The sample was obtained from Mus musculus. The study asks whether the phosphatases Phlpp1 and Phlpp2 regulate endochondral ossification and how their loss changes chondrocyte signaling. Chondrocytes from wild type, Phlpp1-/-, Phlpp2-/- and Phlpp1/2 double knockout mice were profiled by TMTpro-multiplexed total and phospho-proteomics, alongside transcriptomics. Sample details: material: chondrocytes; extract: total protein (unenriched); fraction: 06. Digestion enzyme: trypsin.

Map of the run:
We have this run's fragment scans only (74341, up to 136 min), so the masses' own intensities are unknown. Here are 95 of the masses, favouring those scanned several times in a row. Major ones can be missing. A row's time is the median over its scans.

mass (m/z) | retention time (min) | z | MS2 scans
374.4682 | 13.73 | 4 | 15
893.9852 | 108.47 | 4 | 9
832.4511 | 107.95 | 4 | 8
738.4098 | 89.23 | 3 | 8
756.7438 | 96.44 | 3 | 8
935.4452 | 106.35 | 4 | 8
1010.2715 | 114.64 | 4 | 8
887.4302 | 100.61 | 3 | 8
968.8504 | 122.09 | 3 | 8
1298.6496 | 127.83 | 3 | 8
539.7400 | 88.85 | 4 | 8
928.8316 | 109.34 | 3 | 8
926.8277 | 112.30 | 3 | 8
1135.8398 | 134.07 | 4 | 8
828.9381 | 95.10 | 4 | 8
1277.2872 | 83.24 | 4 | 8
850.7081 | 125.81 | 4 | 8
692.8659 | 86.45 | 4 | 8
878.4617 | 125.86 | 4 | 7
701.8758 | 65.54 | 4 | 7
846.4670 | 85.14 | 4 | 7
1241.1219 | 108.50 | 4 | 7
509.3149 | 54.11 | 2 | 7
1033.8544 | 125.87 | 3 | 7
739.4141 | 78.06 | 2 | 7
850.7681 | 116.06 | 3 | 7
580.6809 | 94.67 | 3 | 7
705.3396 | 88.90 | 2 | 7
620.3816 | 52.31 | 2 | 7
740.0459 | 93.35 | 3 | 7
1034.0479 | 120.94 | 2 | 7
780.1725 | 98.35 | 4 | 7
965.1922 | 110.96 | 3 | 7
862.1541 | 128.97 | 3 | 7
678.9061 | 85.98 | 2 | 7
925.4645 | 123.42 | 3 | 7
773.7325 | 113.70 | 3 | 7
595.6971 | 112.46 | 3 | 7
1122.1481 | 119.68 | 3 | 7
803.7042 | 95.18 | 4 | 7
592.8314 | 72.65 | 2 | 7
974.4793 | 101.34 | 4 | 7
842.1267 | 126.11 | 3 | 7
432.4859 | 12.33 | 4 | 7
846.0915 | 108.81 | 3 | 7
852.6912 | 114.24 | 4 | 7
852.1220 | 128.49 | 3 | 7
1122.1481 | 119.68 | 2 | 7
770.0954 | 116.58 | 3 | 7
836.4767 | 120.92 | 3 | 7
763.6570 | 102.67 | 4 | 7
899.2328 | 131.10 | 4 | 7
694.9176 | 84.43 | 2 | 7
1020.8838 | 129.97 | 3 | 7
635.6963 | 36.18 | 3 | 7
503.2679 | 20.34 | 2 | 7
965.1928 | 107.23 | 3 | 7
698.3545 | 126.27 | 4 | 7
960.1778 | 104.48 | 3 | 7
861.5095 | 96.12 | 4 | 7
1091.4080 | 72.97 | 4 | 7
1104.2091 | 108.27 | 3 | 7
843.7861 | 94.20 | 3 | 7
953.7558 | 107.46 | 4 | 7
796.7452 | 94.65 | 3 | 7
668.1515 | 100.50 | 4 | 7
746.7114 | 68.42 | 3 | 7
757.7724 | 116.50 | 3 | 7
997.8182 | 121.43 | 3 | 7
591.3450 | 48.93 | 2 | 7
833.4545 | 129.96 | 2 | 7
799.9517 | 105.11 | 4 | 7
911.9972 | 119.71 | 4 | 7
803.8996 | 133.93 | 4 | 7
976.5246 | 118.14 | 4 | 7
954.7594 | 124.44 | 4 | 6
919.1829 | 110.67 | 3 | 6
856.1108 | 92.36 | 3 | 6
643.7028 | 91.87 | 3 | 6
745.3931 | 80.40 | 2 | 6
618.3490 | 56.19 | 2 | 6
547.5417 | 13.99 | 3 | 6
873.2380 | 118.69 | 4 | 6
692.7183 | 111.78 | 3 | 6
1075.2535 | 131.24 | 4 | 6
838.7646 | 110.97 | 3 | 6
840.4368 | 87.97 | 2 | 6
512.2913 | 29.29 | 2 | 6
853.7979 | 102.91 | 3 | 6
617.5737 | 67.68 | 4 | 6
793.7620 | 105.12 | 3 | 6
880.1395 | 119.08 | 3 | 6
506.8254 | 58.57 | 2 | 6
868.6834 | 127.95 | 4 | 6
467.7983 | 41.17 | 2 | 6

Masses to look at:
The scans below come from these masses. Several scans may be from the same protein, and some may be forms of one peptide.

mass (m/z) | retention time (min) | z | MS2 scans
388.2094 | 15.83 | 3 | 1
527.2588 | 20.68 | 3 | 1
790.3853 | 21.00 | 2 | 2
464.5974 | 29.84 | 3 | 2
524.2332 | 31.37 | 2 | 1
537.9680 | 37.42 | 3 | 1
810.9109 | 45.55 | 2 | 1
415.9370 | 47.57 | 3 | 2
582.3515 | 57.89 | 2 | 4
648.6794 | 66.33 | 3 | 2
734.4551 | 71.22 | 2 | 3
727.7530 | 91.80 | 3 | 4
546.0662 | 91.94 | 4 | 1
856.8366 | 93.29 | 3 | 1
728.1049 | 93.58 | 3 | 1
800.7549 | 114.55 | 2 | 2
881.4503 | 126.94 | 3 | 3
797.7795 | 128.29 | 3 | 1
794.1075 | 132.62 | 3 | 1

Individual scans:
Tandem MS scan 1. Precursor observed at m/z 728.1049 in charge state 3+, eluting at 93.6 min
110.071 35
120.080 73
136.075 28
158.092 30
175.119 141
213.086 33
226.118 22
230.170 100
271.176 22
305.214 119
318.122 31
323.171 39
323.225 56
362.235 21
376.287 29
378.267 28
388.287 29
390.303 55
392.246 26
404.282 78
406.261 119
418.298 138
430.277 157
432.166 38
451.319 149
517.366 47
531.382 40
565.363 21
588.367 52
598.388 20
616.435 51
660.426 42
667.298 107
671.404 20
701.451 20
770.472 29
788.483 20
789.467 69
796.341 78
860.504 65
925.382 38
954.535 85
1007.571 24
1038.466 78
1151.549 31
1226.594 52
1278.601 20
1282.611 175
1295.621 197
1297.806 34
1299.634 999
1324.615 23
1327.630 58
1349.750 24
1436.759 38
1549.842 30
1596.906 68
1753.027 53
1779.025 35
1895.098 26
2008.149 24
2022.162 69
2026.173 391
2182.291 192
Interpretation: [TMTpro]-VLVLGATNRPQALDAALR (prob. 0.90)
Source protein: ATPase family gene 2 protein homolog A (Afg2a, Q3UMC0)
Ion assignments:
110.071 35 n/a
120.080 73 n/a
136.075 28 n/a
158.092 30 y1-NH3
175.119 141 y1
213.086 33 n/a
226.118 22 n/a
230.170 100 n/a
271.176 22 y2-NH3
305.214 119 tag ion
318.122 31 n/a
323.171 39 n/a
323.225 56 n/a
362.235 21 n/a
376.287 29 a1
378.267 28 n/a
388.287 29 n/a
390.303 55 n/a
392.246 26 n/a
404.282 78 b1
406.261 119 n/a
418.298 138 n/a
430.277 157 y4
432.166 38 n/a
451.319 149 n/a
517.366 47 b2
531.382 40 n/a
565.363 21 n/a
588.367 52 n/a
598.388 20 n/a
616.435 51 b3
660.426 42 n/a
667.298 107 n/a
671.404 20 n/a
701.451 20 n/a
770.472 29 n/a
788.483 20 n/a
789.467 69 n/a
796.341 78 n/a
860.504 65 n/a
925.382 38 n/a
954.535 85 y9
1007.571 24 n/a
1038.466 78 n/a
1151.549 31 n/a
1226.594 52 n/a
1278.601 20 n/a
1282.611 175 n/a
1295.621 197 n/a
1297.806 34 n/a
1299.634 999 n/a
1324.615 23 n/a
1327.630 58 n/a
1349.750 24 n/a
1436.759 38 y14-NH3
1549.842 30 y15-NH3
1596.906 68 n/a
1753.027 53 b14
1779.025 35 y17
1895.098 26 b16
2008.149 24 n/a
2022.162 69 n/a
2026.173 391 n/a
2182.291 192 prec

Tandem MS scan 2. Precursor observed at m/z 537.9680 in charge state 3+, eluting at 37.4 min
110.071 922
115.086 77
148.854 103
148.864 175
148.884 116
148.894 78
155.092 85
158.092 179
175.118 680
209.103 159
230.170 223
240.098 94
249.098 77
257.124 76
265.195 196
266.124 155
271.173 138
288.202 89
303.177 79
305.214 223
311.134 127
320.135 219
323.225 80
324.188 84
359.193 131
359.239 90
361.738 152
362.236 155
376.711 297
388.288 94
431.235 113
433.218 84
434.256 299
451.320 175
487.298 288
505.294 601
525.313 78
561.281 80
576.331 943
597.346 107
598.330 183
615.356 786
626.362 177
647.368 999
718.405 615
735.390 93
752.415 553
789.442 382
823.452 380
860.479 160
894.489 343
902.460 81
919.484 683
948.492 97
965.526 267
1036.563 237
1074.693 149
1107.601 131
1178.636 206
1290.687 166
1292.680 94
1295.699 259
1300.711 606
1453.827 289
Interpretation: [TMTpro]-EAAAAAAHQQALR (prob. 0.99)
Source protein: Mitotic deacetylase associated SANT domain protein (Mideas, E9Q2I4)
Ion assignments:
110.071 922 immonium H
115.086 77 n/a
148.854 103 n/a
148.864 175 n/a
148.884 116 n/a
148.894 78 n/a
155.092 85 n/a
158.092 179 y1-NH3
175.118 680 y1
209.103 159 internal AH
230.170 223 n/a
240.098 94 n/a
249.098 77 n/a
257.124 76 internal QQ
265.195 196 n/a
266.124 155 internal HQ
271.173 138 y2-NH3
288.202 89 y2
303.177 79 n/a
305.214 223 tag ion
311.134 127 n/a
320.135 219 n/a
323.225 80 n/a
324.188 84 n/a
359.193 131 n/a
359.239 90 y3
361.738 152 n/a
362.236 155 n/a
376.711 297 y6^2
388.288 94 n/a
431.235 113 n/a
433.218 84 n/a
434.256 299 b1
451.320 175 n/a
487.298 288 y4
505.294 601 b2
525.313 78 n/a
561.281 80 n/a
576.331 943 b3
597.346 107 n/a
598.330 183 y5-NH3
615.356 786 y5
626.362 177 n/a
647.368 999 b4
718.405 615 b5
735.390 93 y6-NH3
752.415 553 y6
789.442 382 b6
823.452 380 y7
860.479 160 b7
894.489 343 y8
902.460 81 n/a
919.484 683 n/a
948.492 97 y9-NH3
965.526 267 y9
1036.563 237 y10
1074.693 149 n/a
1107.601 131 y11
1178.636 206 y12
1290.687 166 n/a
1292.680 94 n/a
1295.699 259 n/a
1300.711 606 n/a
1453.827 289 n/a

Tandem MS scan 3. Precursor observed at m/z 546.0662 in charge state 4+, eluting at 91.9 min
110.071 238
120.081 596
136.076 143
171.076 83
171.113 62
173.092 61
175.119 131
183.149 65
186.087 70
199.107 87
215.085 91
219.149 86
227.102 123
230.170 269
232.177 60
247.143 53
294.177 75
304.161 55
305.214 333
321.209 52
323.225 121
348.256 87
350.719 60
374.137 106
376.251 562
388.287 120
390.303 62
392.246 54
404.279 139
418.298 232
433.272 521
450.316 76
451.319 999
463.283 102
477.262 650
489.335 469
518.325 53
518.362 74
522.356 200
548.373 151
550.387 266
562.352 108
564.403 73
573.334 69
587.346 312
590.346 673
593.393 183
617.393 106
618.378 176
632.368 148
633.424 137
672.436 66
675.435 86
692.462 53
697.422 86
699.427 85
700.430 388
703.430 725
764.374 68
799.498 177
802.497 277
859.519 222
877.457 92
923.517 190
Interpretation: [TMTpro]-GDILVVATGQPEM[Oxidation]VK[TMTpro] (prob. 0.99)
Source protein: C-1-tetrahydrofolate synthase, cytoplasmic (Mthfd1, Q922D8)
Ion assignments:
110.071 238 n/a
120.081 596 n/a
136.076 143 n/a
171.076 83 n/a
171.113 62 n/a
173.092 61 n/a
175.119 131 n/a
183.149 65 n/a
186.087 70 n/a
199.107 87 n/a
215.085 91 n/a
219.149 86 n/a
227.102 123 n/a
230.170 269 n/a
232.177 60 n/a
247.143 53 n/a
294.177 75 n/a
304.161 55 n/a
305.214 333 tag ion
321.209 52 n/a
323.225 121 n/a
348.256 87 n/a
350.719 60 n/a
374.137 106 internal PEM[Oxidation]
376.251 562 n/a
388.287 120 n/a
390.303 62 n/a
392.246 54 n/a
404.279 139 n/a
418.298 232 n/a
433.272 521 n/a
450.316 76 n/a
451.319 999 y1
463.283 102 n/a
477.262 650 b2
489.335 469 n/a
518.325 53 n/a
518.362 74 n/a
522.356 200 n/a
548.373 151 n/a
550.387 266 y2
562.352 108 a3
564.403 73 n/a
573.334 69 n/a
587.346 312 n/a
590.346 673 b3
593.393 183 n/a
617.393 106 n/a
618.378 176 n/a
632.368 148 n/a
633.424 137 y3-CH4SO
672.436 66 n/a
675.435 86 a4
692.462 53 n/a
697.422 86 y3
699.427 85 n/a
700.430 388 n/a
703.430 725 b4
764.374 68 n/a
799.498 177 n/a
802.497 277 b5
859.519 222 y5-CH4SO
877.457 92 n/a
923.517 190 y5

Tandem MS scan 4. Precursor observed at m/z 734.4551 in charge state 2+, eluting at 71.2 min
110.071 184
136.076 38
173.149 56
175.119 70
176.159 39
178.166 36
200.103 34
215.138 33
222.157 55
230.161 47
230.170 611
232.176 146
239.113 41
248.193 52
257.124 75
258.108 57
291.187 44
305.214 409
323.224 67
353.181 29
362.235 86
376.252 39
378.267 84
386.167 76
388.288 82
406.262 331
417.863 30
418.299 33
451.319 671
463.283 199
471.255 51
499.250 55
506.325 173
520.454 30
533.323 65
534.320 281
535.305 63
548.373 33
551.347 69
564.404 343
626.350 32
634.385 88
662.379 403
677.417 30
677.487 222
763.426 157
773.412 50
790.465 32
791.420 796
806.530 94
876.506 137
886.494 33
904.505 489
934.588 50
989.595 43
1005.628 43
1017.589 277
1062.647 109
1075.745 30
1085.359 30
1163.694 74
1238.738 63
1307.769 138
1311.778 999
Interpretation: [TMTpro]-TGAQELLK[TMTpro] (prob. 0.99)
Source protein: Gelsolin (Gsn, P13020)
Ion assignments:
110.071 184 n/a
136.076 38 n/a
173.149 56 n/a
175.119 70 n/a
176.159 39 n/a
178.166 36 n/a
200.103 34 internal AQ
215.138 33 n/a
222.157 55 n/a
230.161 47 n/a
230.170 611 n/a
232.176 146 n/a
239.113 41 n/a
248.193 52 n/a
257.124 75 internal GAQ
258.108 57 internal QE
291.187 44 n/a
305.214 409 tag ion
323.224 67 n/a
353.181 29 n/a
362.235 86 n/a
376.252 39 n/a
378.267 84 a1
386.167 76 internal GAQE
388.288 82 n/a
406.262 331 b1
417.863 30 n/a
418.299 33 n/a
451.319 671 y1
463.283 199 b2
471.255 51 n/a
499.250 55 n/a
506.325 173 a3
520.454 30 n/a
533.323 65 n/a
534.320 281 b3
535.305 63 n/a
548.373 33 n/a
551.347 69 n/a
564.404 343 y2
626.350 32 n/a
634.385 88 a4
662.379 403 b4
677.417 30 n/a
677.487 222 y3
763.426 157 a5
773.412 50 b5-H2O
790.465 32 n/a
791.420 796 b5
806.530 94 y4
876.506 137 a6
886.494 33 b6-H2O
904.505 489 b6
934.588 50 y5
989.595 43 a7
1005.628 43 y6
1017.589 277 b7
1062.647 109 y7
1075.745 30 n/a
1085.359 30 n/a
1163.694 74 n/a
1238.738 63 n/a
1307.769 138 n/a
1311.778 999 n/a

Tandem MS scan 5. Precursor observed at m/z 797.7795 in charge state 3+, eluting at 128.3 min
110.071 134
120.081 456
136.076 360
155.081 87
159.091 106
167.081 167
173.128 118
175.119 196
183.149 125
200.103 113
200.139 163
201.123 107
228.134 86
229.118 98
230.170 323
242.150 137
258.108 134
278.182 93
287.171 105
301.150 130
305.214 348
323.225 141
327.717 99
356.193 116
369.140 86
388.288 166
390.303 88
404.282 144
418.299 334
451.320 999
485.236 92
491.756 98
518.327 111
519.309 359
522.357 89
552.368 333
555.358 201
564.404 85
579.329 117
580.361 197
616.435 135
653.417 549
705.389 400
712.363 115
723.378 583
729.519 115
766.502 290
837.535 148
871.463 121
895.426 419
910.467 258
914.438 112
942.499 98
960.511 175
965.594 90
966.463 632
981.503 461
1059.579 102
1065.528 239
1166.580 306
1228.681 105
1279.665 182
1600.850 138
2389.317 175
Interpretation: NLQEQVMAVTAQIQALTTK[TMTpro] (prob. 0.99)
Source protein: Neuroguidin (Ngdn, Q9DB96)
Ion assignments:
110.071 134 n/a
120.081 456 n/a
136.076 360 n/a
155.081 87 n/a
159.091 106 n/a
167.081 167 n/a
173.128 118 n/a
175.119 196 n/a
183.149 125 n/a
200.103 113 n/a
200.139 163 a2
201.123 107 n/a
228.134 86 b2
229.118 98 n/a
230.170 323 n/a
242.150 137 n/a
258.108 134 n/a
278.182 93 n/a
287.171 105 n/a
301.150 130 internal TAQ
305.214 348 tag ion
323.225 141 n/a
327.717 99 n/a
356.193 116 b3
369.140 86 n/a
388.288 166 n/a
390.303 88 n/a
404.282 144 n/a
418.299 334 n/a
451.320 999 y1
485.236 92 b4
491.756 98 n/a
518.327 111 n/a
519.309 359 n/a
522.357 89 n/a
552.368 333 y2
555.358 201 n/a
564.404 85 n/a
579.329 117 n/a
580.361 197 n/a
616.435 135 n/a
653.417 549 y3
705.389 400 n/a
712.363 115 b6
723.378 583 n/a
729.519 115 n/a
766.502 290 y4
837.535 148 y5
871.463 121 n/a
895.426 419 n/a
910.467 258 n/a
914.438 112 b8
942.499 98 n/a
960.511 175 n/a
965.594 90 y6
966.463 632 n/a
981.503 461 n/a
1059.579 102 n/a
1065.528 239 n/a
1166.580 306 n/a
1228.681 105 n/a
1279.665 182 n/a
1600.850 138 n/a
2389.317 175 n/a

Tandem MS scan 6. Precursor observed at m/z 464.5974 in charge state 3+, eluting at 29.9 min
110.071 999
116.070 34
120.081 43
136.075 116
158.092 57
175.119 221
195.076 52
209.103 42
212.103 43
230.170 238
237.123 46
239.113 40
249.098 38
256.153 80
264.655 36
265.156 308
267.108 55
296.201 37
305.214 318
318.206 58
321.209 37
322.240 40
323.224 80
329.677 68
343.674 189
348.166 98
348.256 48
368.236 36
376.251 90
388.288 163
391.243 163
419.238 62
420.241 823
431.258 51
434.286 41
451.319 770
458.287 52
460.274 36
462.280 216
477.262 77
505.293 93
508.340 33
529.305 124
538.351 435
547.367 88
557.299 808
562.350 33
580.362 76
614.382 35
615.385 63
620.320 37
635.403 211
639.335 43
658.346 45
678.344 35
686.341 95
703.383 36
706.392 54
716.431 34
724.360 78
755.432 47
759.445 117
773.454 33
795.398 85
Interpretation: [TMTpro]-DHEAPSK[TMTpro] (prob. 0.99)
Source protein: Cell growth-regulating nucleolar protein (Lyar, Q08288)
Ion assignments:
110.071 999 immonium H
116.070 34 n/a
120.081 43 n/a
136.075 116 n/a
158.092 57 n/a
175.119 221 n/a
195.076 52 n/a
209.103 42 n/a
212.103 43 n/a
230.170 238 n/a
237.123 46 n/a
239.113 40 internal HE-CO
249.098 38 internal HE-H2O
256.153 80 n/a
264.655 36 n/a
265.156 308 n/a
267.108 55 internal HE
296.201 37 n/a
305.214 318 tag ion
318.206 58 y3^2
321.209 37 n/a
322.240 40 n/a
323.224 80 n/a
329.677 68 n/a
343.674 189 b3^2
348.166 98 n/a
348.256 48 n/a
368.236 36 n/a
376.251 90 n/a
388.288 163 n/a
391.243 163 n/a
419.238 62 n/a
420.241 823 b1
431.258 51 n/a
434.286 41 n/a
451.319 770 y1
458.287 52 n/a
460.274 36 n/a
462.280 216 n/a
477.262 77 n/a
505.293 93 n/a
508.340 33 n/a
529.305 124 a2
538.351 435 y2
547.367 88 n/a
557.299 808 b2
562.350 33 n/a
580.362 76 n/a
614.382 35 n/a
615.385 63 n/a
620.320 37 n/a
635.403 211 y3
639.335 43 n/a
658.346 45 a3
678.344 35 n/a
686.341 95 b3
703.383 36 n/a
706.392 54 n/a
716.431 34 n/a
724.360 78 n/a
755.432 47 n/a
759.445 117 n/a
773.454 33 n/a
795.398 85 n/a

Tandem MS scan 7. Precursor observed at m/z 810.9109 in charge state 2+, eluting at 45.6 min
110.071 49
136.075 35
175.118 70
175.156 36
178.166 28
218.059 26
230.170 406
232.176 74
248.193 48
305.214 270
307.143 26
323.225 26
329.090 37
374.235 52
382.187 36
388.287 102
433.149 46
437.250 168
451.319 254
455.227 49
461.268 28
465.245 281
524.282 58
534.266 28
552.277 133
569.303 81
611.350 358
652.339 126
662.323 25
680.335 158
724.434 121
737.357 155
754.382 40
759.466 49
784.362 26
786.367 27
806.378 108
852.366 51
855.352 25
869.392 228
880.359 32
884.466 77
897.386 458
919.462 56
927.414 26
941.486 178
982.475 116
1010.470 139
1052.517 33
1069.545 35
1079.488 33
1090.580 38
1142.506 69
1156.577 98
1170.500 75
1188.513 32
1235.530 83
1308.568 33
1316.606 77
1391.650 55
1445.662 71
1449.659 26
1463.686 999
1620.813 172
Interpretation: [TMTpro]-C[Carbamidomethyl]SQGC[Carbamidomethyl]IC[Carbamidomethyl]K[TMTpro] (prob. 0.99)
Source protein: Metallothionein-2 (Mt2, P02798)
Ion assignments:
110.071 49 n/a
136.075 35 n/a
175.118 70 n/a
175.156 36 n/a
178.166 28 n/a
218.059 26 internal GC[Carbamidomethyl]
230.170 406 n/a
232.176 74 n/a
248.193 48 n/a
305.214 270 tag ion
307.143 26 n/a
323.225 26 n/a
329.090 37 n/a
374.235 52 n/a
382.187 36 n/a
388.287 102 n/a
433.149 46 internal SQGC[Carbamidomethyl]
437.250 168 a1
451.319 254 y1
455.227 49 n/a
461.268 28 n/a
465.245 281 b1
524.282 58 a2
534.266 28 b2-H2O
552.277 133 b2
569.303 81 n/a
611.350 358 y2
652.339 126 a3
662.323 25 b3-H2O
680.335 158 b3
724.434 121 y3
737.357 155 b4
754.382 40 n/a
759.466 49 n/a
784.362 26 n/a
786.367 27 n/a
806.378 108 n/a
852.366 51 n/a
855.352 25 n/a
869.392 228 a5
880.359 32 b5-NH3
884.466 77 y4
897.386 458 b5
919.462 56 n/a
927.414 26 n/a
941.486 178 y5
982.475 116 a6
1010.470 139 b6
1052.517 33 y6-NH3
1069.545 35 y6
1079.488 33 n/a
1090.580 38 n/a
1142.506 69 a7
1156.577 98 y7
1170.500 75 b7
1188.513 32 n/a
1235.530 83 n/a
1308.568 33 n/a
1316.606 77 n/a
1391.650 55 n/a
1445.662 71 n/a
1449.659 26 n/a
1463.686 999 n/a
1620.813 172 prec

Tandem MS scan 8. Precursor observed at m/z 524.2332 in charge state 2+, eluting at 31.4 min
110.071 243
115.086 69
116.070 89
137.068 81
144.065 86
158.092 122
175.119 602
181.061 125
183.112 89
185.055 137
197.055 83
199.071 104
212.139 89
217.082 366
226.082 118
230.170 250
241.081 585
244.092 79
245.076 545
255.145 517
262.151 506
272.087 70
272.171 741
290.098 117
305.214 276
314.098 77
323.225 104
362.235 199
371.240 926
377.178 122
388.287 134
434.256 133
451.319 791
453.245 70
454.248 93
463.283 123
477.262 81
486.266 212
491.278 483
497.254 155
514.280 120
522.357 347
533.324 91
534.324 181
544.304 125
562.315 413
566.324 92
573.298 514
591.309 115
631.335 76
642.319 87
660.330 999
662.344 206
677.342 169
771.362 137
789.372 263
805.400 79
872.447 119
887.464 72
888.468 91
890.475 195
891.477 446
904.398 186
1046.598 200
Interpretation: [Acetyl]-TDESSDVPR (prob. 0.99)
Source protein: F-actin-uncapping protein LRRC16A (Carmil1, Q6EDY6)
Ion assignments:
110.071 243 n/a
115.086 69 n/a
116.070 89 a1
137.068 81 n/a
144.065 86 b1
158.092 122 y1-NH3
175.119 602 y1
181.061 125 n/a
183.112 89 n/a
185.055 137 n/a
197.055 83 n/a
199.071 104 internal ES-H2O
212.139 89 n/a
217.082 366 internal ES
226.082 118 n/a
230.170 250 n/a
241.081 585 b2-H2O
244.092 79 n/a
245.076 545 internal DE
255.145 517 y2-NH3
262.151 506 n/a
272.087 70 internal SSD-H2O
272.171 741 y2
290.098 117 internal SSD
305.214 276 n/a
314.098 77 n/a
323.225 104 n/a
362.235 199 n/a
371.240 926 y3
377.178 122 n/a
388.287 134 n/a
434.256 133 n/a
451.319 791 n/a
453.245 70 n/a
454.248 93 n/a
463.283 123 n/a
477.262 81 n/a
486.266 212 y4
491.278 483 n/a
497.254 155 n/a
514.280 120 n/a
522.357 347 n/a
533.324 91 n/a
534.324 181 n/a
544.304 125 n/a
562.315 413 n/a
566.324 92 n/a
573.298 514 y5
591.309 115 n/a
631.335 76 n/a
642.319 87 y6-H2O
660.330 999 y6
662.344 206 n/a
677.342 169 n/a
771.362 137 y7-H2O
789.372 263 y7
805.400 79 n/a
872.447 119 n/a
887.464 72 n/a
888.468 91 n/a
890.475 195 n/a
891.477 446 n/a
904.398 186 y8
1046.598 200 n/a

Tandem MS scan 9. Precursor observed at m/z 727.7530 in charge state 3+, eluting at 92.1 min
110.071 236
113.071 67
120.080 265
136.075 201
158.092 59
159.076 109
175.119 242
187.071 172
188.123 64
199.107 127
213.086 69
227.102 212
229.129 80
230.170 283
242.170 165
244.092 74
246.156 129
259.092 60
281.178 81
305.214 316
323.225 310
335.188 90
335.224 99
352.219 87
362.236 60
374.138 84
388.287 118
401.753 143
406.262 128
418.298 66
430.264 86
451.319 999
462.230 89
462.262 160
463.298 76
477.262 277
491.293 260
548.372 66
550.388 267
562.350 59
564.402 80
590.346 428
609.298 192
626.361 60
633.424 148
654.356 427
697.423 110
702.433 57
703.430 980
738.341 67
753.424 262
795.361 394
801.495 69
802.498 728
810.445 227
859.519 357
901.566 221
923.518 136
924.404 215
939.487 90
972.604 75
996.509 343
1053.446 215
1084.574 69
The same neutral mass as scan 3, in a different charge state and at about the same time. Recurring here: scan 3's b2, b3, b4, b5, y1, y2, y3 and y5.
Interpretation: [TMTpro]-GDILVVATGQPEM[Oxidation]VK[TMTpro] (prob. 0.99)
Source protein: C-1-tetrahydrofolate synthase, cytoplasmic (Mthfd1, Q922D8)
Ion assignments:
110.071 236 n/a
113.071 67 n/a
120.080 265 n/a
136.075 201 n/a
158.092 59 n/a
159.076 109 n/a
175.119 242 n/a
187.071 172 n/a
188.123 64 n/a
199.107 127 n/a
213.086 69 n/a
227.102 212 n/a
229.129 80 n/a
230.170 283 n/a
242.170 165 n/a
244.092 74 n/a
246.156 129 n/a
259.092 60 n/a
281.178 81 n/a
305.214 316 tag ion
323.225 310 n/a
335.188 90 n/a
335.224 99 n/a
352.219 87 n/a
362.236 60 b1
374.138 84 internal PEM[Oxidation]
388.287 118 n/a
401.753 143 n/a
406.262 128 n/a
418.298 66 n/a
430.264 86 y5-CH4SO^2
451.319 999 y1
462.230 89 n/a
462.262 160 y5^2
463.298 76 n/a
477.262 277 b2
491.293 260 n/a
548.372 66 n/a
550.388 267 y2
562.350 59 a3
564.402 80 n/a
590.346 428 b3
609.298 192 n/a
626.361 60 n/a
633.424 148 y3-CH4SO
654.356 427 n/a
697.423 110 y3
702.433 57 n/a
703.430 980 b4
738.341 67 n/a
753.424 262 n/a
795.361 394 n/a
801.495 69 n/a
802.498 728 b5
810.445 227 n/a
859.519 357 y5-CH4SO
901.566 221 b6
923.518 136 y5
924.404 215 n/a
939.487 90 n/a
972.604 75 b7
996.509 343 n/a
1053.446 215 n/a
1084.574 69 n/a

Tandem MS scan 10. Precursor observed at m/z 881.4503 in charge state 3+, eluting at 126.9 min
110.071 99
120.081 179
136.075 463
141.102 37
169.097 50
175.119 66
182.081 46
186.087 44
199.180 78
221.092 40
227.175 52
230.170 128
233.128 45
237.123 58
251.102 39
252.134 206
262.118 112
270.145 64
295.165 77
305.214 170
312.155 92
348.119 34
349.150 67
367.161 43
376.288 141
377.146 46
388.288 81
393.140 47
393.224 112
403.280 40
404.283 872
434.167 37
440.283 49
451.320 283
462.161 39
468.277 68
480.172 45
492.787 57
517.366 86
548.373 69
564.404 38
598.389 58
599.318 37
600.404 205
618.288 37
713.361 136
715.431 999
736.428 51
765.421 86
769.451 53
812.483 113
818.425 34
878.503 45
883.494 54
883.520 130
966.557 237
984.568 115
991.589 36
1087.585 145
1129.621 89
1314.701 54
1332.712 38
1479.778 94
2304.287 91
Interpretation: [TMTpro]-VPVDPATYGQFYGGDSYIILY (prob. 0.99)
Source protein: Gelsolin (Gsn, P13020)
Ion assignments:
110.071 99 n/a
120.081 179 immonium F
136.075 463 immonium Y
141.102 37 internal PA-CO
169.097 50 internal PA
175.119 66 n/a
182.081 46 y1
186.087 44 internal GQ
199.180 78 internal II-CO
221.092 40 internal YG
227.175 52 internal II
230.170 128 n/a
233.128 45 n/a
237.123 58 n/a
251.102 39 internal SY
252.134 206 internal PAT-H2O
262.118 112 n/a
270.145 64 internal PAT
295.165 77 y2
305.214 170 tag ion
312.155 92 internal PVD
348.119 34 n/a
349.150 67 internal YGQ
367.161 43 n/a
376.288 141 a1
377.146 46 n/a
388.288 81 n/a
393.140 47 internal YGGD
393.224 112 n/a
403.280 40 n/a
404.283 872 b1
434.167 37 n/a
440.283 49 n/a
451.320 283 n/a
462.161 39 n/a
468.277 68 n/a
480.172 45 n/a
492.787 57 n/a
517.366 86 n/a
548.373 69 n/a
564.404 38 n/a
598.389 58 n/a
599.318 37 n/a
600.404 205 b3
618.288 37 internal PATYGQ
713.361 136 n/a
715.431 999 b4
736.428 51 n/a
765.421 86 n/a
769.451 53 n/a
812.483 113 b5
818.425 34 n/a
878.503 45 n/a
883.494 54 n/a
883.520 130 b6
966.557 237 b7-H2O
984.568 115 b7
991.589 36 n/a
1087.585 145 n/a
1129.621 89 b8-H2O
1314.701 54 b10-H2O
1332.712 38 b10
1479.778 94 b11
2304.287 91 n/a

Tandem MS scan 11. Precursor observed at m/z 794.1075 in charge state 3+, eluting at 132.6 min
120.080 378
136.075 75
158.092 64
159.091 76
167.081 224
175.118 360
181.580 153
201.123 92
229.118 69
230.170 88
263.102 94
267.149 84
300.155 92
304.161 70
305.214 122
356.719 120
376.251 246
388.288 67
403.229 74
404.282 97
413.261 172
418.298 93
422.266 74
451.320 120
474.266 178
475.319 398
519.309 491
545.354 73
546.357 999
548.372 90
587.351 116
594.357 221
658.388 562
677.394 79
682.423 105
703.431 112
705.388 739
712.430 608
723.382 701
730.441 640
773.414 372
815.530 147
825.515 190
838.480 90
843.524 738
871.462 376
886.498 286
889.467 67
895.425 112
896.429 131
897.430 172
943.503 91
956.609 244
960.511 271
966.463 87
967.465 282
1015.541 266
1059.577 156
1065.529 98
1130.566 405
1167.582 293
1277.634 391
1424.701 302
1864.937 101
Interpretation: [TMTpro]-AVAPSIIFFDELDALAVER (prob. 0.99)
Source protein: ATPase family gene 2 protein homolog A (Afg2a, Q3UMC0)
Ion assignments:
120.080 378 immonium F
136.075 75 n/a
158.092 64 y1-NH3
159.091 76 n/a
167.081 224 n/a
175.118 360 y1
181.580 153 n/a
201.123 92 internal SI
229.118 69 internal LD
230.170 88 n/a
263.102 94 internal FD
267.149 84 n/a
300.155 92 internal LDA
304.161 70 y2
305.214 122 tag ion
356.719 120 n/a
376.251 246 b1
388.288 67 n/a
403.229 74 y3
404.282 97 n/a
413.261 172 n/a
418.298 93 n/a
422.266 74 n/a
451.320 120 n/a
474.266 178 y4
475.319 398 b2
519.309 491 n/a
545.354 73 n/a
546.357 999 b3
548.372 90 n/a
587.351 116 y5
594.357 221 n/a
658.388 562 y6
677.394 79 n/a
682.423 105 n/a
703.431 112 n/a
705.388 739 n/a
712.430 608 b5-H2O
723.382 701 n/a
730.441 640 b5
773.414 372 y7
815.530 147 a6
825.515 190 b6-H2O
838.480 90 n/a
843.524 738 b6
871.462 376 n/a
886.498 286 y8
889.467 67 n/a
895.425 112 n/a
896.429 131 n/a
897.430 172 n/a
943.503 91 n/a
956.609 244 b7
960.511 271 n/a
966.463 87 n/a
967.465 282 n/a
1015.541 266 y9
1059.577 156 n/a
1065.529 98 n/a
1130.566 405 y10
1167.582 293 n/a
1277.634 391 y11
1424.701 302 y12
1864.937 101 n/a

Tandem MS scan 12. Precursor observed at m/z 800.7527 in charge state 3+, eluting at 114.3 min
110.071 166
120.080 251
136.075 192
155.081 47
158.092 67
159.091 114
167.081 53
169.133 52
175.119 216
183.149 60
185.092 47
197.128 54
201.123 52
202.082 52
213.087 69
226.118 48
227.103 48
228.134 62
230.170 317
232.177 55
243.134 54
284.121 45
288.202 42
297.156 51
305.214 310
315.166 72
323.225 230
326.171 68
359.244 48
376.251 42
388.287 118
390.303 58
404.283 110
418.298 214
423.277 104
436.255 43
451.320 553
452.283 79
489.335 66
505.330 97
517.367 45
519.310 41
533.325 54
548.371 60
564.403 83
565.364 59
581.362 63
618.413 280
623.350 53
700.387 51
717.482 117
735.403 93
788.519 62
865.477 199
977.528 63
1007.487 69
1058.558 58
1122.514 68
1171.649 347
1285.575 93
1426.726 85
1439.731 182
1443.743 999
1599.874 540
Interpretation: [TMTpro]-SLLVAGAAQYDC[Carbamidomethyl]FFQHLR (prob. 0.98)
Source protein: CLIP-associating protein 2 (Clasp2, Q8BRT1)
Ion assignments:
110.071 166 immonium H
120.080 251 immonium F
136.075 192 immonium Y
155.081 47 n/a
158.092 67 y1-NH3
159.091 114 n/a
167.081 53 n/a
169.133 52 n/a
175.119 216 y1
183.149 60 n/a
185.092 47 n/a
197.128 54 n/a
201.123 52 n/a
202.082 52 n/a
213.087 69 n/a
226.118 48 n/a
227.103 48 n/a
228.134 62 internal VAG
230.170 317 n/a
232.177 55 n/a
243.134 54 n/a
284.121 45 n/a
288.202 42 y2
297.156 51 n/a
305.214 310 tag ion
315.166 72 n/a
323.225 230 n/a
326.171 68 n/a
359.244 48 n/a
376.251 42 n/a
388.287 118 n/a
390.303 58 n/a
404.283 110 n/a
418.298 214 n/a
423.277 104 n/a
436.255 43 n/a
451.320 553 n/a
452.283 79 n/a
489.335 66 n/a
505.330 97 b2
517.367 45 n/a
519.310 41 n/a
533.325 54 n/a
548.371 60 n/a
564.403 83 n/a
565.364 59 n/a
581.362 63 n/a
618.413 280 b3
623.350 53 n/a
700.387 51 y5
717.482 117 b4
735.403 93 n/a
788.519 62 b5
865.477 199 n/a
977.528 63 n/a
1007.487 69 y7
1058.558 58 n/a
1122.514 68 y8
1171.649 347 n/a
1285.575 93 y9
1426.726 85 n/a
1439.731 182 n/a
1443.743 999 n/a
1599.874 540 n/a

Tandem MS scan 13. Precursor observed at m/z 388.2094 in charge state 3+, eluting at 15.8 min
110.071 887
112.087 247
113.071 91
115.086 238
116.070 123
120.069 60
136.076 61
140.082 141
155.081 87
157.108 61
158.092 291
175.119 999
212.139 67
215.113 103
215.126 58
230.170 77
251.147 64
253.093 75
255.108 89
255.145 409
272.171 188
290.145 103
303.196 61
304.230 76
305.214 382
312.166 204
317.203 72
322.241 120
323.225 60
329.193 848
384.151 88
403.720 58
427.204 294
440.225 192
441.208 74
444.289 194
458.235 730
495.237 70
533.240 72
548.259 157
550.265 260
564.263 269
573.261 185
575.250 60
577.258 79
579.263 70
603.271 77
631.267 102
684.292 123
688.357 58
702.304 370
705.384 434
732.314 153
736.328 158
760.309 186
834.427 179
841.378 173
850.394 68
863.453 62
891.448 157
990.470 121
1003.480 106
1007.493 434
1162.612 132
Interpretation: [TMTpro]-REDEGPR (prob. 0.99)
Source protein: KICSTOR complex protein SZT2 (Szt2, A2A9C3)
Ion assignments:
110.071 887 n/a
112.087 247 immonium R-NH3
113.071 91 n/a
115.086 238 n/a
116.070 123 n/a
120.069 60 n/a
136.076 61 n/a
140.082 141 n/a
155.081 87 internal GP
157.108 61 y1-H2O
158.092 291 y1-NH3
175.119 999 y1
212.139 67 n/a
215.113 103 n/a
215.126 58 n/a
230.170 77 n/a
251.147 64 n/a
253.093 75 n/a
255.108 89 n/a
255.145 409 y2-NH3
272.171 188 y2
290.145 103 n/a
303.196 61 n/a
304.230 76 n/a
305.214 382 tag ion
312.166 204 y3-NH3
317.203 72 n/a
322.241 120 n/a
323.225 60 n/a
329.193 848 y3
384.151 88 n/a
403.720 58 n/a
427.204 294 n/a
440.225 192 y4-H2O
441.208 74 y4-NH3
444.289 194 n/a
458.235 730 y4
495.237 70 n/a
533.240 72 n/a
548.259 157 n/a
550.265 260 n/a
564.263 269 n/a
573.261 185 y5
575.250 60 n/a
577.258 79 n/a
579.263 70 n/a
603.271 77 n/a
631.267 102 n/a
684.292 123 y6-H2O
688.357 58 b3-NH3
702.304 370 y6
705.384 434 b3
732.314 153 n/a
736.328 158 n/a
760.309 186 n/a
834.427 179 b4
841.378 173 n/a
850.394 68 n/a
863.453 62 a5
891.448 157 b5
990.470 121 n/a
1003.480 106 n/a
1007.493 434 n/a
1162.612 132 prec

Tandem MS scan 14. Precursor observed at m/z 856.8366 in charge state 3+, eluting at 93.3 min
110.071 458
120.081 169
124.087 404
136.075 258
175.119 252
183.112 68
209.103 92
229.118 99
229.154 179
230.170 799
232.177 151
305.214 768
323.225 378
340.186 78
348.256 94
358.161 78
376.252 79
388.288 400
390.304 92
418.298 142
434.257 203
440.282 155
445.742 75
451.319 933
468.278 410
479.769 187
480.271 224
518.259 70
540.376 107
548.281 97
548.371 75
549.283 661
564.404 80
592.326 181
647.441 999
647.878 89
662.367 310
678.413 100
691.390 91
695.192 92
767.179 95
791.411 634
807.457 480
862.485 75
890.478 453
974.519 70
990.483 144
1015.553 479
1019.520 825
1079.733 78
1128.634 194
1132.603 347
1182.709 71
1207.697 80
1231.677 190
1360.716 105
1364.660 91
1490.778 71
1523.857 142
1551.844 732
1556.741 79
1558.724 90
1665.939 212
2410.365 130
Interpretation: [TMTpro]-EDLEVELVEEK[TMTpro]PVK[TMTpro] (prob. 0.99)
Source protein: F-actin-uncapping protein LRRC16A (Carmil1, Q6EDY6)
Ion assignments:
110.071 458 n/a
120.081 169 n/a
124.087 404 n/a
136.075 258 n/a
175.119 252 n/a
183.112 68 n/a
209.103 92 n/a
229.118 99 n/a
229.154 179 n/a
230.170 799 n/a
232.177 151 n/a
305.214 768 tag ion
323.225 378 n/a
340.186 78 n/a
348.256 94 n/a
358.161 78 internal DLE
376.252 79 n/a
388.288 400 n/a
390.304 92 n/a
418.298 142 n/a
434.257 203 b1
440.282 155 n/a
445.742 75 n/a
451.319 933 y1
468.278 410 n/a
479.769 187 n/a
480.271 224 n/a
518.259 70 n/a
540.376 107 y4^2
548.281 97 n/a
548.371 75 n/a
549.283 661 b2
564.404 80 n/a
592.326 181 n/a
647.441 999 y3
647.878 89 n/a
662.367 310 b3
678.413 100 n/a
691.390 91 internal EEK[TMTpro]
695.192 92 n/a
767.179 95 n/a
791.411 634 b4
807.457 480 n/a
862.485 75 a5
890.478 453 b5
974.519 70 n/a
990.483 144 n/a
1015.553 479 n/a
1019.520 825 b6
1079.733 78 y4
1128.634 194 n/a
1132.603 347 b7
1182.709 71 n/a
1207.697 80 n/a
1231.677 190 b8
1360.716 105 b9
1364.660 91 n/a
1490.778 71 n/a
1523.857 142 n/a
1551.844 732 n/a
1556.741 79 n/a
1558.724 90 n/a
1665.939 212 n/a
2410.365 130 n/a

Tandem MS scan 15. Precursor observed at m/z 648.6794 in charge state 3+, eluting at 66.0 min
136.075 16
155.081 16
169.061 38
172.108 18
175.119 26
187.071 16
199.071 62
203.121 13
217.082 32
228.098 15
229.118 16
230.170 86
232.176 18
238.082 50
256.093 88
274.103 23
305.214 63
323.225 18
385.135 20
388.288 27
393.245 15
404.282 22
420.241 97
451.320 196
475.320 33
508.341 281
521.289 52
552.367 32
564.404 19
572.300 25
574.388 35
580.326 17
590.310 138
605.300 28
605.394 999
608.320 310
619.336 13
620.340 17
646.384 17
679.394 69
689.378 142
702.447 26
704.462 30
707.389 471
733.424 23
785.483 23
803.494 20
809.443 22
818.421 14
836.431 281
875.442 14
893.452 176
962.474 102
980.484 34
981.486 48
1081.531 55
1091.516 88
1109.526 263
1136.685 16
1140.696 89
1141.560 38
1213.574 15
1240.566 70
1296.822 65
Interpretation: [TMTpro]-DTSVEGSEMVPGK[TMTpro] (prob. 0.99)
Source protein: Regulator of chromosome condensation (Rcc1, Q8VE37)
Ion assignments:
136.075 16 n/a
155.081 16 internal PG
169.061 38 internal EG-H2O
172.108 18 n/a
175.119 26 n/a
187.071 16 internal EG
199.071 62 internal SE-H2O
203.121 13 n/a
217.082 32 internal SE
228.098 15 n/a
229.118 16 internal VE
230.170 86 n/a
232.176 18 n/a
238.082 50 n/a
256.093 88 internal EGS-H2O
274.103 23 internal EGS
305.214 63 tag ion
323.225 18 n/a
385.135 20 n/a
388.288 27 n/a
393.245 15 n/a
404.282 22 n/a
420.241 97 b1
451.320 196 y1
475.320 33 n/a
508.341 281 y2
521.289 52 b2
552.367 32 n/a
564.404 19 n/a
572.300 25 n/a
574.388 35 n/a
580.326 17 a3
590.310 138 b3-H2O
605.300 28 n/a
605.394 999 y3
608.320 310 b3
619.336 13 n/a
620.340 17 n/a
646.384 17 n/a
679.394 69 a4
689.378 142 b4-H2O
702.447 26 n/a
704.462 30 y4
707.389 471 b4
733.424 23 n/a
785.483 23 n/a
803.494 20 n/a
809.443 22 n/a
818.421 14 b5-H2O
836.431 281 b5
875.442 14 b6-H2O
893.452 176 b6
962.474 102 b7-H2O
980.484 34 b7
981.486 48 n/a
1081.531 55 a8
1091.516 88 b8-H2O
1109.526 263 b8
1136.685 16 n/a
1140.696 89 n/a
1141.560 38 n/a
1213.574 15 n/a
1240.566 70 b9
1296.822 65 n/a

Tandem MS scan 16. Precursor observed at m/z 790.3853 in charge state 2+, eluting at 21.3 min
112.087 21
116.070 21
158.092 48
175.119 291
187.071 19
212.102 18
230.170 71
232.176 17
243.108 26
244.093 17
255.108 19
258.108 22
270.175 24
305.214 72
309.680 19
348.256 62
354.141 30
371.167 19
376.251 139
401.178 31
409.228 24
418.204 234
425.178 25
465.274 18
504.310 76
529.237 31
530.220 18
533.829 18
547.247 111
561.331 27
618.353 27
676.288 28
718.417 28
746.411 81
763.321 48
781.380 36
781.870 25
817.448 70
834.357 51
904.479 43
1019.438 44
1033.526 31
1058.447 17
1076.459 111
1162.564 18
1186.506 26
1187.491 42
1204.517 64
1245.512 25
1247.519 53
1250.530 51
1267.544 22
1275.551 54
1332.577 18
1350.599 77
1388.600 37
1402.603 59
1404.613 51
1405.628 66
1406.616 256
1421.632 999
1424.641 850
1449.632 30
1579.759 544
Interpretation: [TMTpro]-AQGGQASEEGADR (prob. 0.99)
Source protein: Cell growth-regulating nucleolar protein (Lyar, Q08288)
Ion assignments:
112.087 21 immonium R-NH3
116.070 21 n/a
158.092 48 y1-NH3
175.119 291 y1
187.071 19 n/a
212.102 18 n/a
230.170 71 n/a
232.176 17 n/a
243.108 26 internal QGG
244.093 17 internal GAD
255.108 19 n/a
258.108 22 internal EGA
270.175 24 n/a
305.214 72 tag ion
309.680 19 n/a
348.256 62 a1
354.141 30 n/a
371.167 19 internal QGGQ
376.251 139 b1
401.178 31 y4-NH3
409.228 24 n/a
418.204 234 y4
425.178 25 n/a
465.274 18 n/a
504.310 76 b2
529.237 31 y5-H2O
530.220 18 y5-NH3
533.829 18 n/a
547.247 111 y5
561.331 27 b3
618.353 27 b4
676.288 28 y6
718.417 28 a5
746.411 81 b5
763.321 48 y7
781.380 36 prec-H2O^2
781.870 25 prec-NH3^2
817.448 70 b6
834.357 51 y8
904.479 43 b7
1019.438 44 y10
1033.526 31 b8
1058.447 17 y11-H2O
1076.459 111 y11
1162.564 18 b9
1186.506 26 y12-H2O
1187.491 42 y12-NH3
1204.517 64 y12
1245.512 25 n/a
1247.519 53 n/a
1250.530 51 n/a
1267.544 22 n/a
1275.551 54 n/a
1332.577 18 n/a
1350.599 77 n/a
1388.600 37 n/a
1402.603 59 n/a
1404.613 51 n/a
1405.628 66 n/a
1406.616 256 n/a
1421.632 999 n/a
1424.641 850 n/a
1449.632 30 n/a
1579.759 544 prec

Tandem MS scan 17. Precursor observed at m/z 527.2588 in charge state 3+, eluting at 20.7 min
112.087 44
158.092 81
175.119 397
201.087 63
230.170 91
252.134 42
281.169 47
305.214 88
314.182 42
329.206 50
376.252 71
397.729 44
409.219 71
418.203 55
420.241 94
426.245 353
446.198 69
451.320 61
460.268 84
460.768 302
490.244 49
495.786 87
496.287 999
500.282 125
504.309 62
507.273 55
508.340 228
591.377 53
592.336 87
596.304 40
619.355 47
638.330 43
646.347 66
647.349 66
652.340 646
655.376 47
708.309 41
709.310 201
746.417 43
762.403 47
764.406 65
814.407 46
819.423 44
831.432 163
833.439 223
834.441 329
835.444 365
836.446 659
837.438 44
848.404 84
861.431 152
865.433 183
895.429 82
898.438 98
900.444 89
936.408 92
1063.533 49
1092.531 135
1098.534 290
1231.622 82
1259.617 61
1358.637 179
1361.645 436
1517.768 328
Same neutral mass as scan 16, at another charge. Shared peaks include scan 16's b1, b2, b5, y1 and y4.
Interpretation: [TMTpro]-AQGGQASEEGADR (prob. 0.90)
Source protein: Cell growth-regulating nucleolar protein (Lyar, Q08288)
Ion assignments:
112.087 44 immonium R-NH3
158.092 81 y1-NH3
175.119 397 y1
201.087 63 n/a
230.170 91 n/a
252.134 42 n/a
281.169 47 n/a
305.214 88 tag ion
314.182 42 n/a
329.206 50 n/a
376.252 71 b1
397.729 44 n/a
409.219 71 n/a
418.203 55 y4
420.241 94 n/a
426.245 353 n/a
446.198 69 n/a
451.320 61 n/a
460.268 84 n/a
460.768 302 n/a
490.244 49 n/a
495.786 87 n/a
496.287 999 n/a
500.282 125 n/a
504.309 62 b2
507.273 55 n/a
508.340 228 n/a
591.377 53 n/a
592.336 87 n/a
596.304 40 n/a
619.355 47 n/a
638.330 43 n/a
646.347 66 n/a
647.349 66 n/a
652.340 646 n/a
655.376 47 n/a
708.309 41 n/a
709.310 201 n/a
746.417 43 b5
762.403 47 n/a
764.406 65 n/a
814.407 46 n/a
819.423 44 n/a
831.432 163 n/a
833.439 223 n/a
834.441 329 n/a
835.444 365 n/a
836.446 659 n/a
837.438 44 n/a
848.404 84 n/a
861.431 152 n/a
865.433 183 n/a
895.429 82 n/a
898.438 98 n/a
900.444 89 n/a
936.408 92 n/a
1063.533 49 n/a
1092.531 135 n/a
1098.534 290 n/a
1231.622 82 n/a
1259.617 61 n/a
1358.637 179 n/a
1361.645 436 n/a
1517.768 328 n/a

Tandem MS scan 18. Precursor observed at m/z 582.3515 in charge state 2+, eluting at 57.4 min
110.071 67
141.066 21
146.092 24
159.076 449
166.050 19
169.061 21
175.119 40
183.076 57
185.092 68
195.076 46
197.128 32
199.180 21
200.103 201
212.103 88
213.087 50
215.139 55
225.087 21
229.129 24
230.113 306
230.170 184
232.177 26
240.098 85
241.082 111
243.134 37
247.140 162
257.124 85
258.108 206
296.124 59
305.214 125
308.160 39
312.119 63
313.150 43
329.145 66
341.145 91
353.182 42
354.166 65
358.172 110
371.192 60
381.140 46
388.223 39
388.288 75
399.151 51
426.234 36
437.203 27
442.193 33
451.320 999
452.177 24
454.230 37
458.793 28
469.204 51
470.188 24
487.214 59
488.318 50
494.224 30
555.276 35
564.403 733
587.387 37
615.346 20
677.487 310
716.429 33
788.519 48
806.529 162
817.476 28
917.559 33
Relative to scan 4, the neutral mass is about 304.21 Da lighter. The peaks in common include scan 4's y1, y2, y3 and y4. Shifted by that mass: scan 4's b2 to 159.076, b3 to 230.113, b4 to 358.172, b5 to 487.214.
Interpretation: TGAQELLK[TMTpro] (prob. 0.99)
Source protein: Gelsolin (Gsn, P13020)
Ion assignments:
110.071 67 n/a
141.066 21 b2-H2O
146.092 24 n/a
159.076 449 b2
166.050 19 n/a
169.061 21 n/a
175.119 40 n/a
183.076 57 n/a
185.092 68 n/a
195.076 46 n/a
197.128 32 n/a
199.180 21 n/a
200.103 201 internal AQ
212.103 88 b3-H2O
213.087 50 n/a
215.139 55 internal EL-CO
225.087 21 n/a
229.129 24 n/a
230.113 306 b3
230.170 184 n/a
232.177 26 n/a
240.098 85 internal QE-H2O
241.082 111 n/a
243.134 37 internal EL
247.140 162 n/a
257.124 85 internal GAQ
258.108 206 internal QE
296.124 59 n/a
305.214 125 tag ion
308.160 39 n/a
312.119 63 n/a
313.150 43 n/a
329.145 66 internal AQE
341.145 91 b4-NH3
353.182 42 internal QEL-H2O
354.166 65 n/a
358.172 110 b4
371.192 60 internal QEL
381.140 46 n/a
388.223 39 n/a
388.288 75 n/a
399.151 51 n/a
426.234 36 n/a
437.203 27 n/a
442.193 33 n/a
451.320 999 y1
452.177 24 n/a
454.230 37 n/a
458.793 28 y5-H2O^2
469.204 51 b5-H2O
470.188 24 b5-NH3
487.214 59 b5
488.318 50 n/a
494.224 30 n/a
555.276 35 n/a
564.403 733 y2
587.387 37 n/a
615.346 20 n/a
677.487 310 y3
716.429 33 n/a
788.519 48 y4-H2O
806.529 162 y4
817.476 28 n/a
917.559 33 y5-NH3

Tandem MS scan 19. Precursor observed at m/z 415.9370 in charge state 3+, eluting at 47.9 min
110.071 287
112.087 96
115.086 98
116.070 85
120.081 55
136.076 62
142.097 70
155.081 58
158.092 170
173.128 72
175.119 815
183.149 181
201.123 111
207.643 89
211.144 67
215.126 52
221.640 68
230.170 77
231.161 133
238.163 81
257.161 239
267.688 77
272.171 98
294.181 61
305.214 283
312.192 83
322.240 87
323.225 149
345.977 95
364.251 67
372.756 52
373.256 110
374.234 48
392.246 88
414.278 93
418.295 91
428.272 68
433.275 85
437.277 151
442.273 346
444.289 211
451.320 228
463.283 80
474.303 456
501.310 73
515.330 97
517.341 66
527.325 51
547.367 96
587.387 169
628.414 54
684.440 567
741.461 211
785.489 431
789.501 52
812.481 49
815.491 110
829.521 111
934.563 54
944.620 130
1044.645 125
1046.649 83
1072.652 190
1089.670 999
Interpretation: [TMTpro]-RTPITVVR (prob. 0.99)
Source protein: Gelsolin (Gsn, P13020)
Ion assignments:
110.071 287 n/a
112.087 96 immonium R-NH3
115.086 98 n/a
116.070 85 n/a
120.081 55 n/a
136.076 62 n/a
142.097 70 n/a
155.081 58 n/a
158.092 170 y1-NH3
173.128 72 n/a
175.119 815 y1
183.149 181 n/a
201.123 111 n/a
207.643 89 n/a
211.144 67 n/a
215.126 52 n/a
221.640 68 n/a
230.170 77 n/a
231.161 133 b1^2
238.163 81 n/a
257.161 239 y2-NH3
267.688 77 n/a
272.171 98 n/a
294.181 61 internal TPI-H2O
305.214 283 tag ion
312.192 83 internal TPI
322.240 87 n/a
323.225 149 n/a
345.977 95 n/a
364.251 67 n/a
372.756 52 n/a
373.256 110 y3
374.234 48 n/a
392.246 88 n/a
414.278 93 n/a
418.295 91 n/a
428.272 68 b5-H2O^2
433.275 85 n/a
437.277 151 b5^2
442.273 346 n/a
444.289 211 n/a
451.320 228 n/a
463.283 80 n/a
474.303 456 y4
501.310 73 n/a
515.330 97 n/a
517.341 66 n/a
527.325 51 n/a
547.367 96 n/a
587.387 169 y5
628.414 54 n/a
684.440 567 y6
741.461 211 n/a
785.489 431 y7
789.501 52 n/a
812.481 49 n/a
815.491 110 n/a
829.521 111 n/a
934.563 54 n/a
944.620 130 n/a
1044.645 125 n/a
1046.649 83 n/a
1072.652 190 n/a
1089.670 999 n/a

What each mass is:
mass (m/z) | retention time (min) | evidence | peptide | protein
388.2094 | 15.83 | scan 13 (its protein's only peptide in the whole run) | [TMTpro]-REDEGPR | Szt2 (rests on one peptide)
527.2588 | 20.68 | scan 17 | [TMTpro]-AQGGQASEEGADR | Lyar
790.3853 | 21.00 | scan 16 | [TMTpro]-AQGGQASEEGADR | Lyar
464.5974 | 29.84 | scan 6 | [TMTpro]-DHEAPSK[TMTpro] | Lyar
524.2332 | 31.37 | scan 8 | [Acetyl]-TDESSDVPR | Carmil1
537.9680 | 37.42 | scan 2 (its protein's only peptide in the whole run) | [TMTpro]-EAAAAAAHQQALR | Mideas (rests on one peptide)
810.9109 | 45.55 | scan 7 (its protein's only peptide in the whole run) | [TMTpro]-C[Carbamidomethyl]SQGC[Carbamidomethyl]IC[Carbamidomethyl]K[TMTpro] | Mt2 (rests on one peptide)
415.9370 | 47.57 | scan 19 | [TMTpro]-RTPITVVR | Gsn
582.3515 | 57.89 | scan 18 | TGAQELLK[TMTpro] | Gsn
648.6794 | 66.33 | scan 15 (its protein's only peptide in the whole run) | [TMTpro]-DTSVEGSEMVPGK[TMTpro] | Rcc1 (rests on one peptide)
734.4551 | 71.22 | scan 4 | [TMTpro]-TGAQELLK[TMTpro] | Gsn
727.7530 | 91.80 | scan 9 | [TMTpro]-GDILVVATGQPEM[Oxidation]VK[TMTpro] | Mthfd1
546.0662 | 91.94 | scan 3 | [TMTpro]-GDILVVATGQPEM[Oxidation]VK[TMTpro] | Mthfd1
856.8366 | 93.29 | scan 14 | [TMTpro]-EDLEVELVEEK[TMTpro]PVK[TMTpro] | Carmil1
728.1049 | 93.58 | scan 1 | [TMTpro]-VLVLGATNRPQALDAALR | Afg2a
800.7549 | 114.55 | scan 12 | [TMTpro]-SLLVAGAAQYDC[Carbamidomethyl]FFQHLR | Clasp2
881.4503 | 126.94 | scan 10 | [TMTpro]-VPVDPATYGQFYGGDSYIILY | Gsn
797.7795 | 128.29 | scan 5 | NLQEQVMAVTAQIQALTTK[TMTpro] | Ngdn
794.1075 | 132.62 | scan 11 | [TMTpro]-AVAPSIIFFDELDALAVER | Afg2a

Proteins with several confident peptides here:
- Scans 1 and 11: 2 peptides of ATPase family gene 2 protein homolog A (Afg2a, Q3UMC0). These scans cover residues 493-510 and 718-736 of its 893 residues.
- Scans 4, 10, 18 and 19: 3 peptides of Gelsolin (Gsn, P13020). These scans cover residues 456-476, 614-621 and 739-746 of its 780 residues.
- Scans 6, 16 and 17: 2 peptides of Cell growth-regulating nucleolar protein (Lyar, Q08288). These scans cover residues 247-259 and 309-315 of its 388 residues.
- Scans 8 and 14: 2 peptides of F-actin-uncapping protein LRRC16A (Carmil1, Q6EDY6). These scans cover residues 2-10 and 883-896 of its 1374 residues.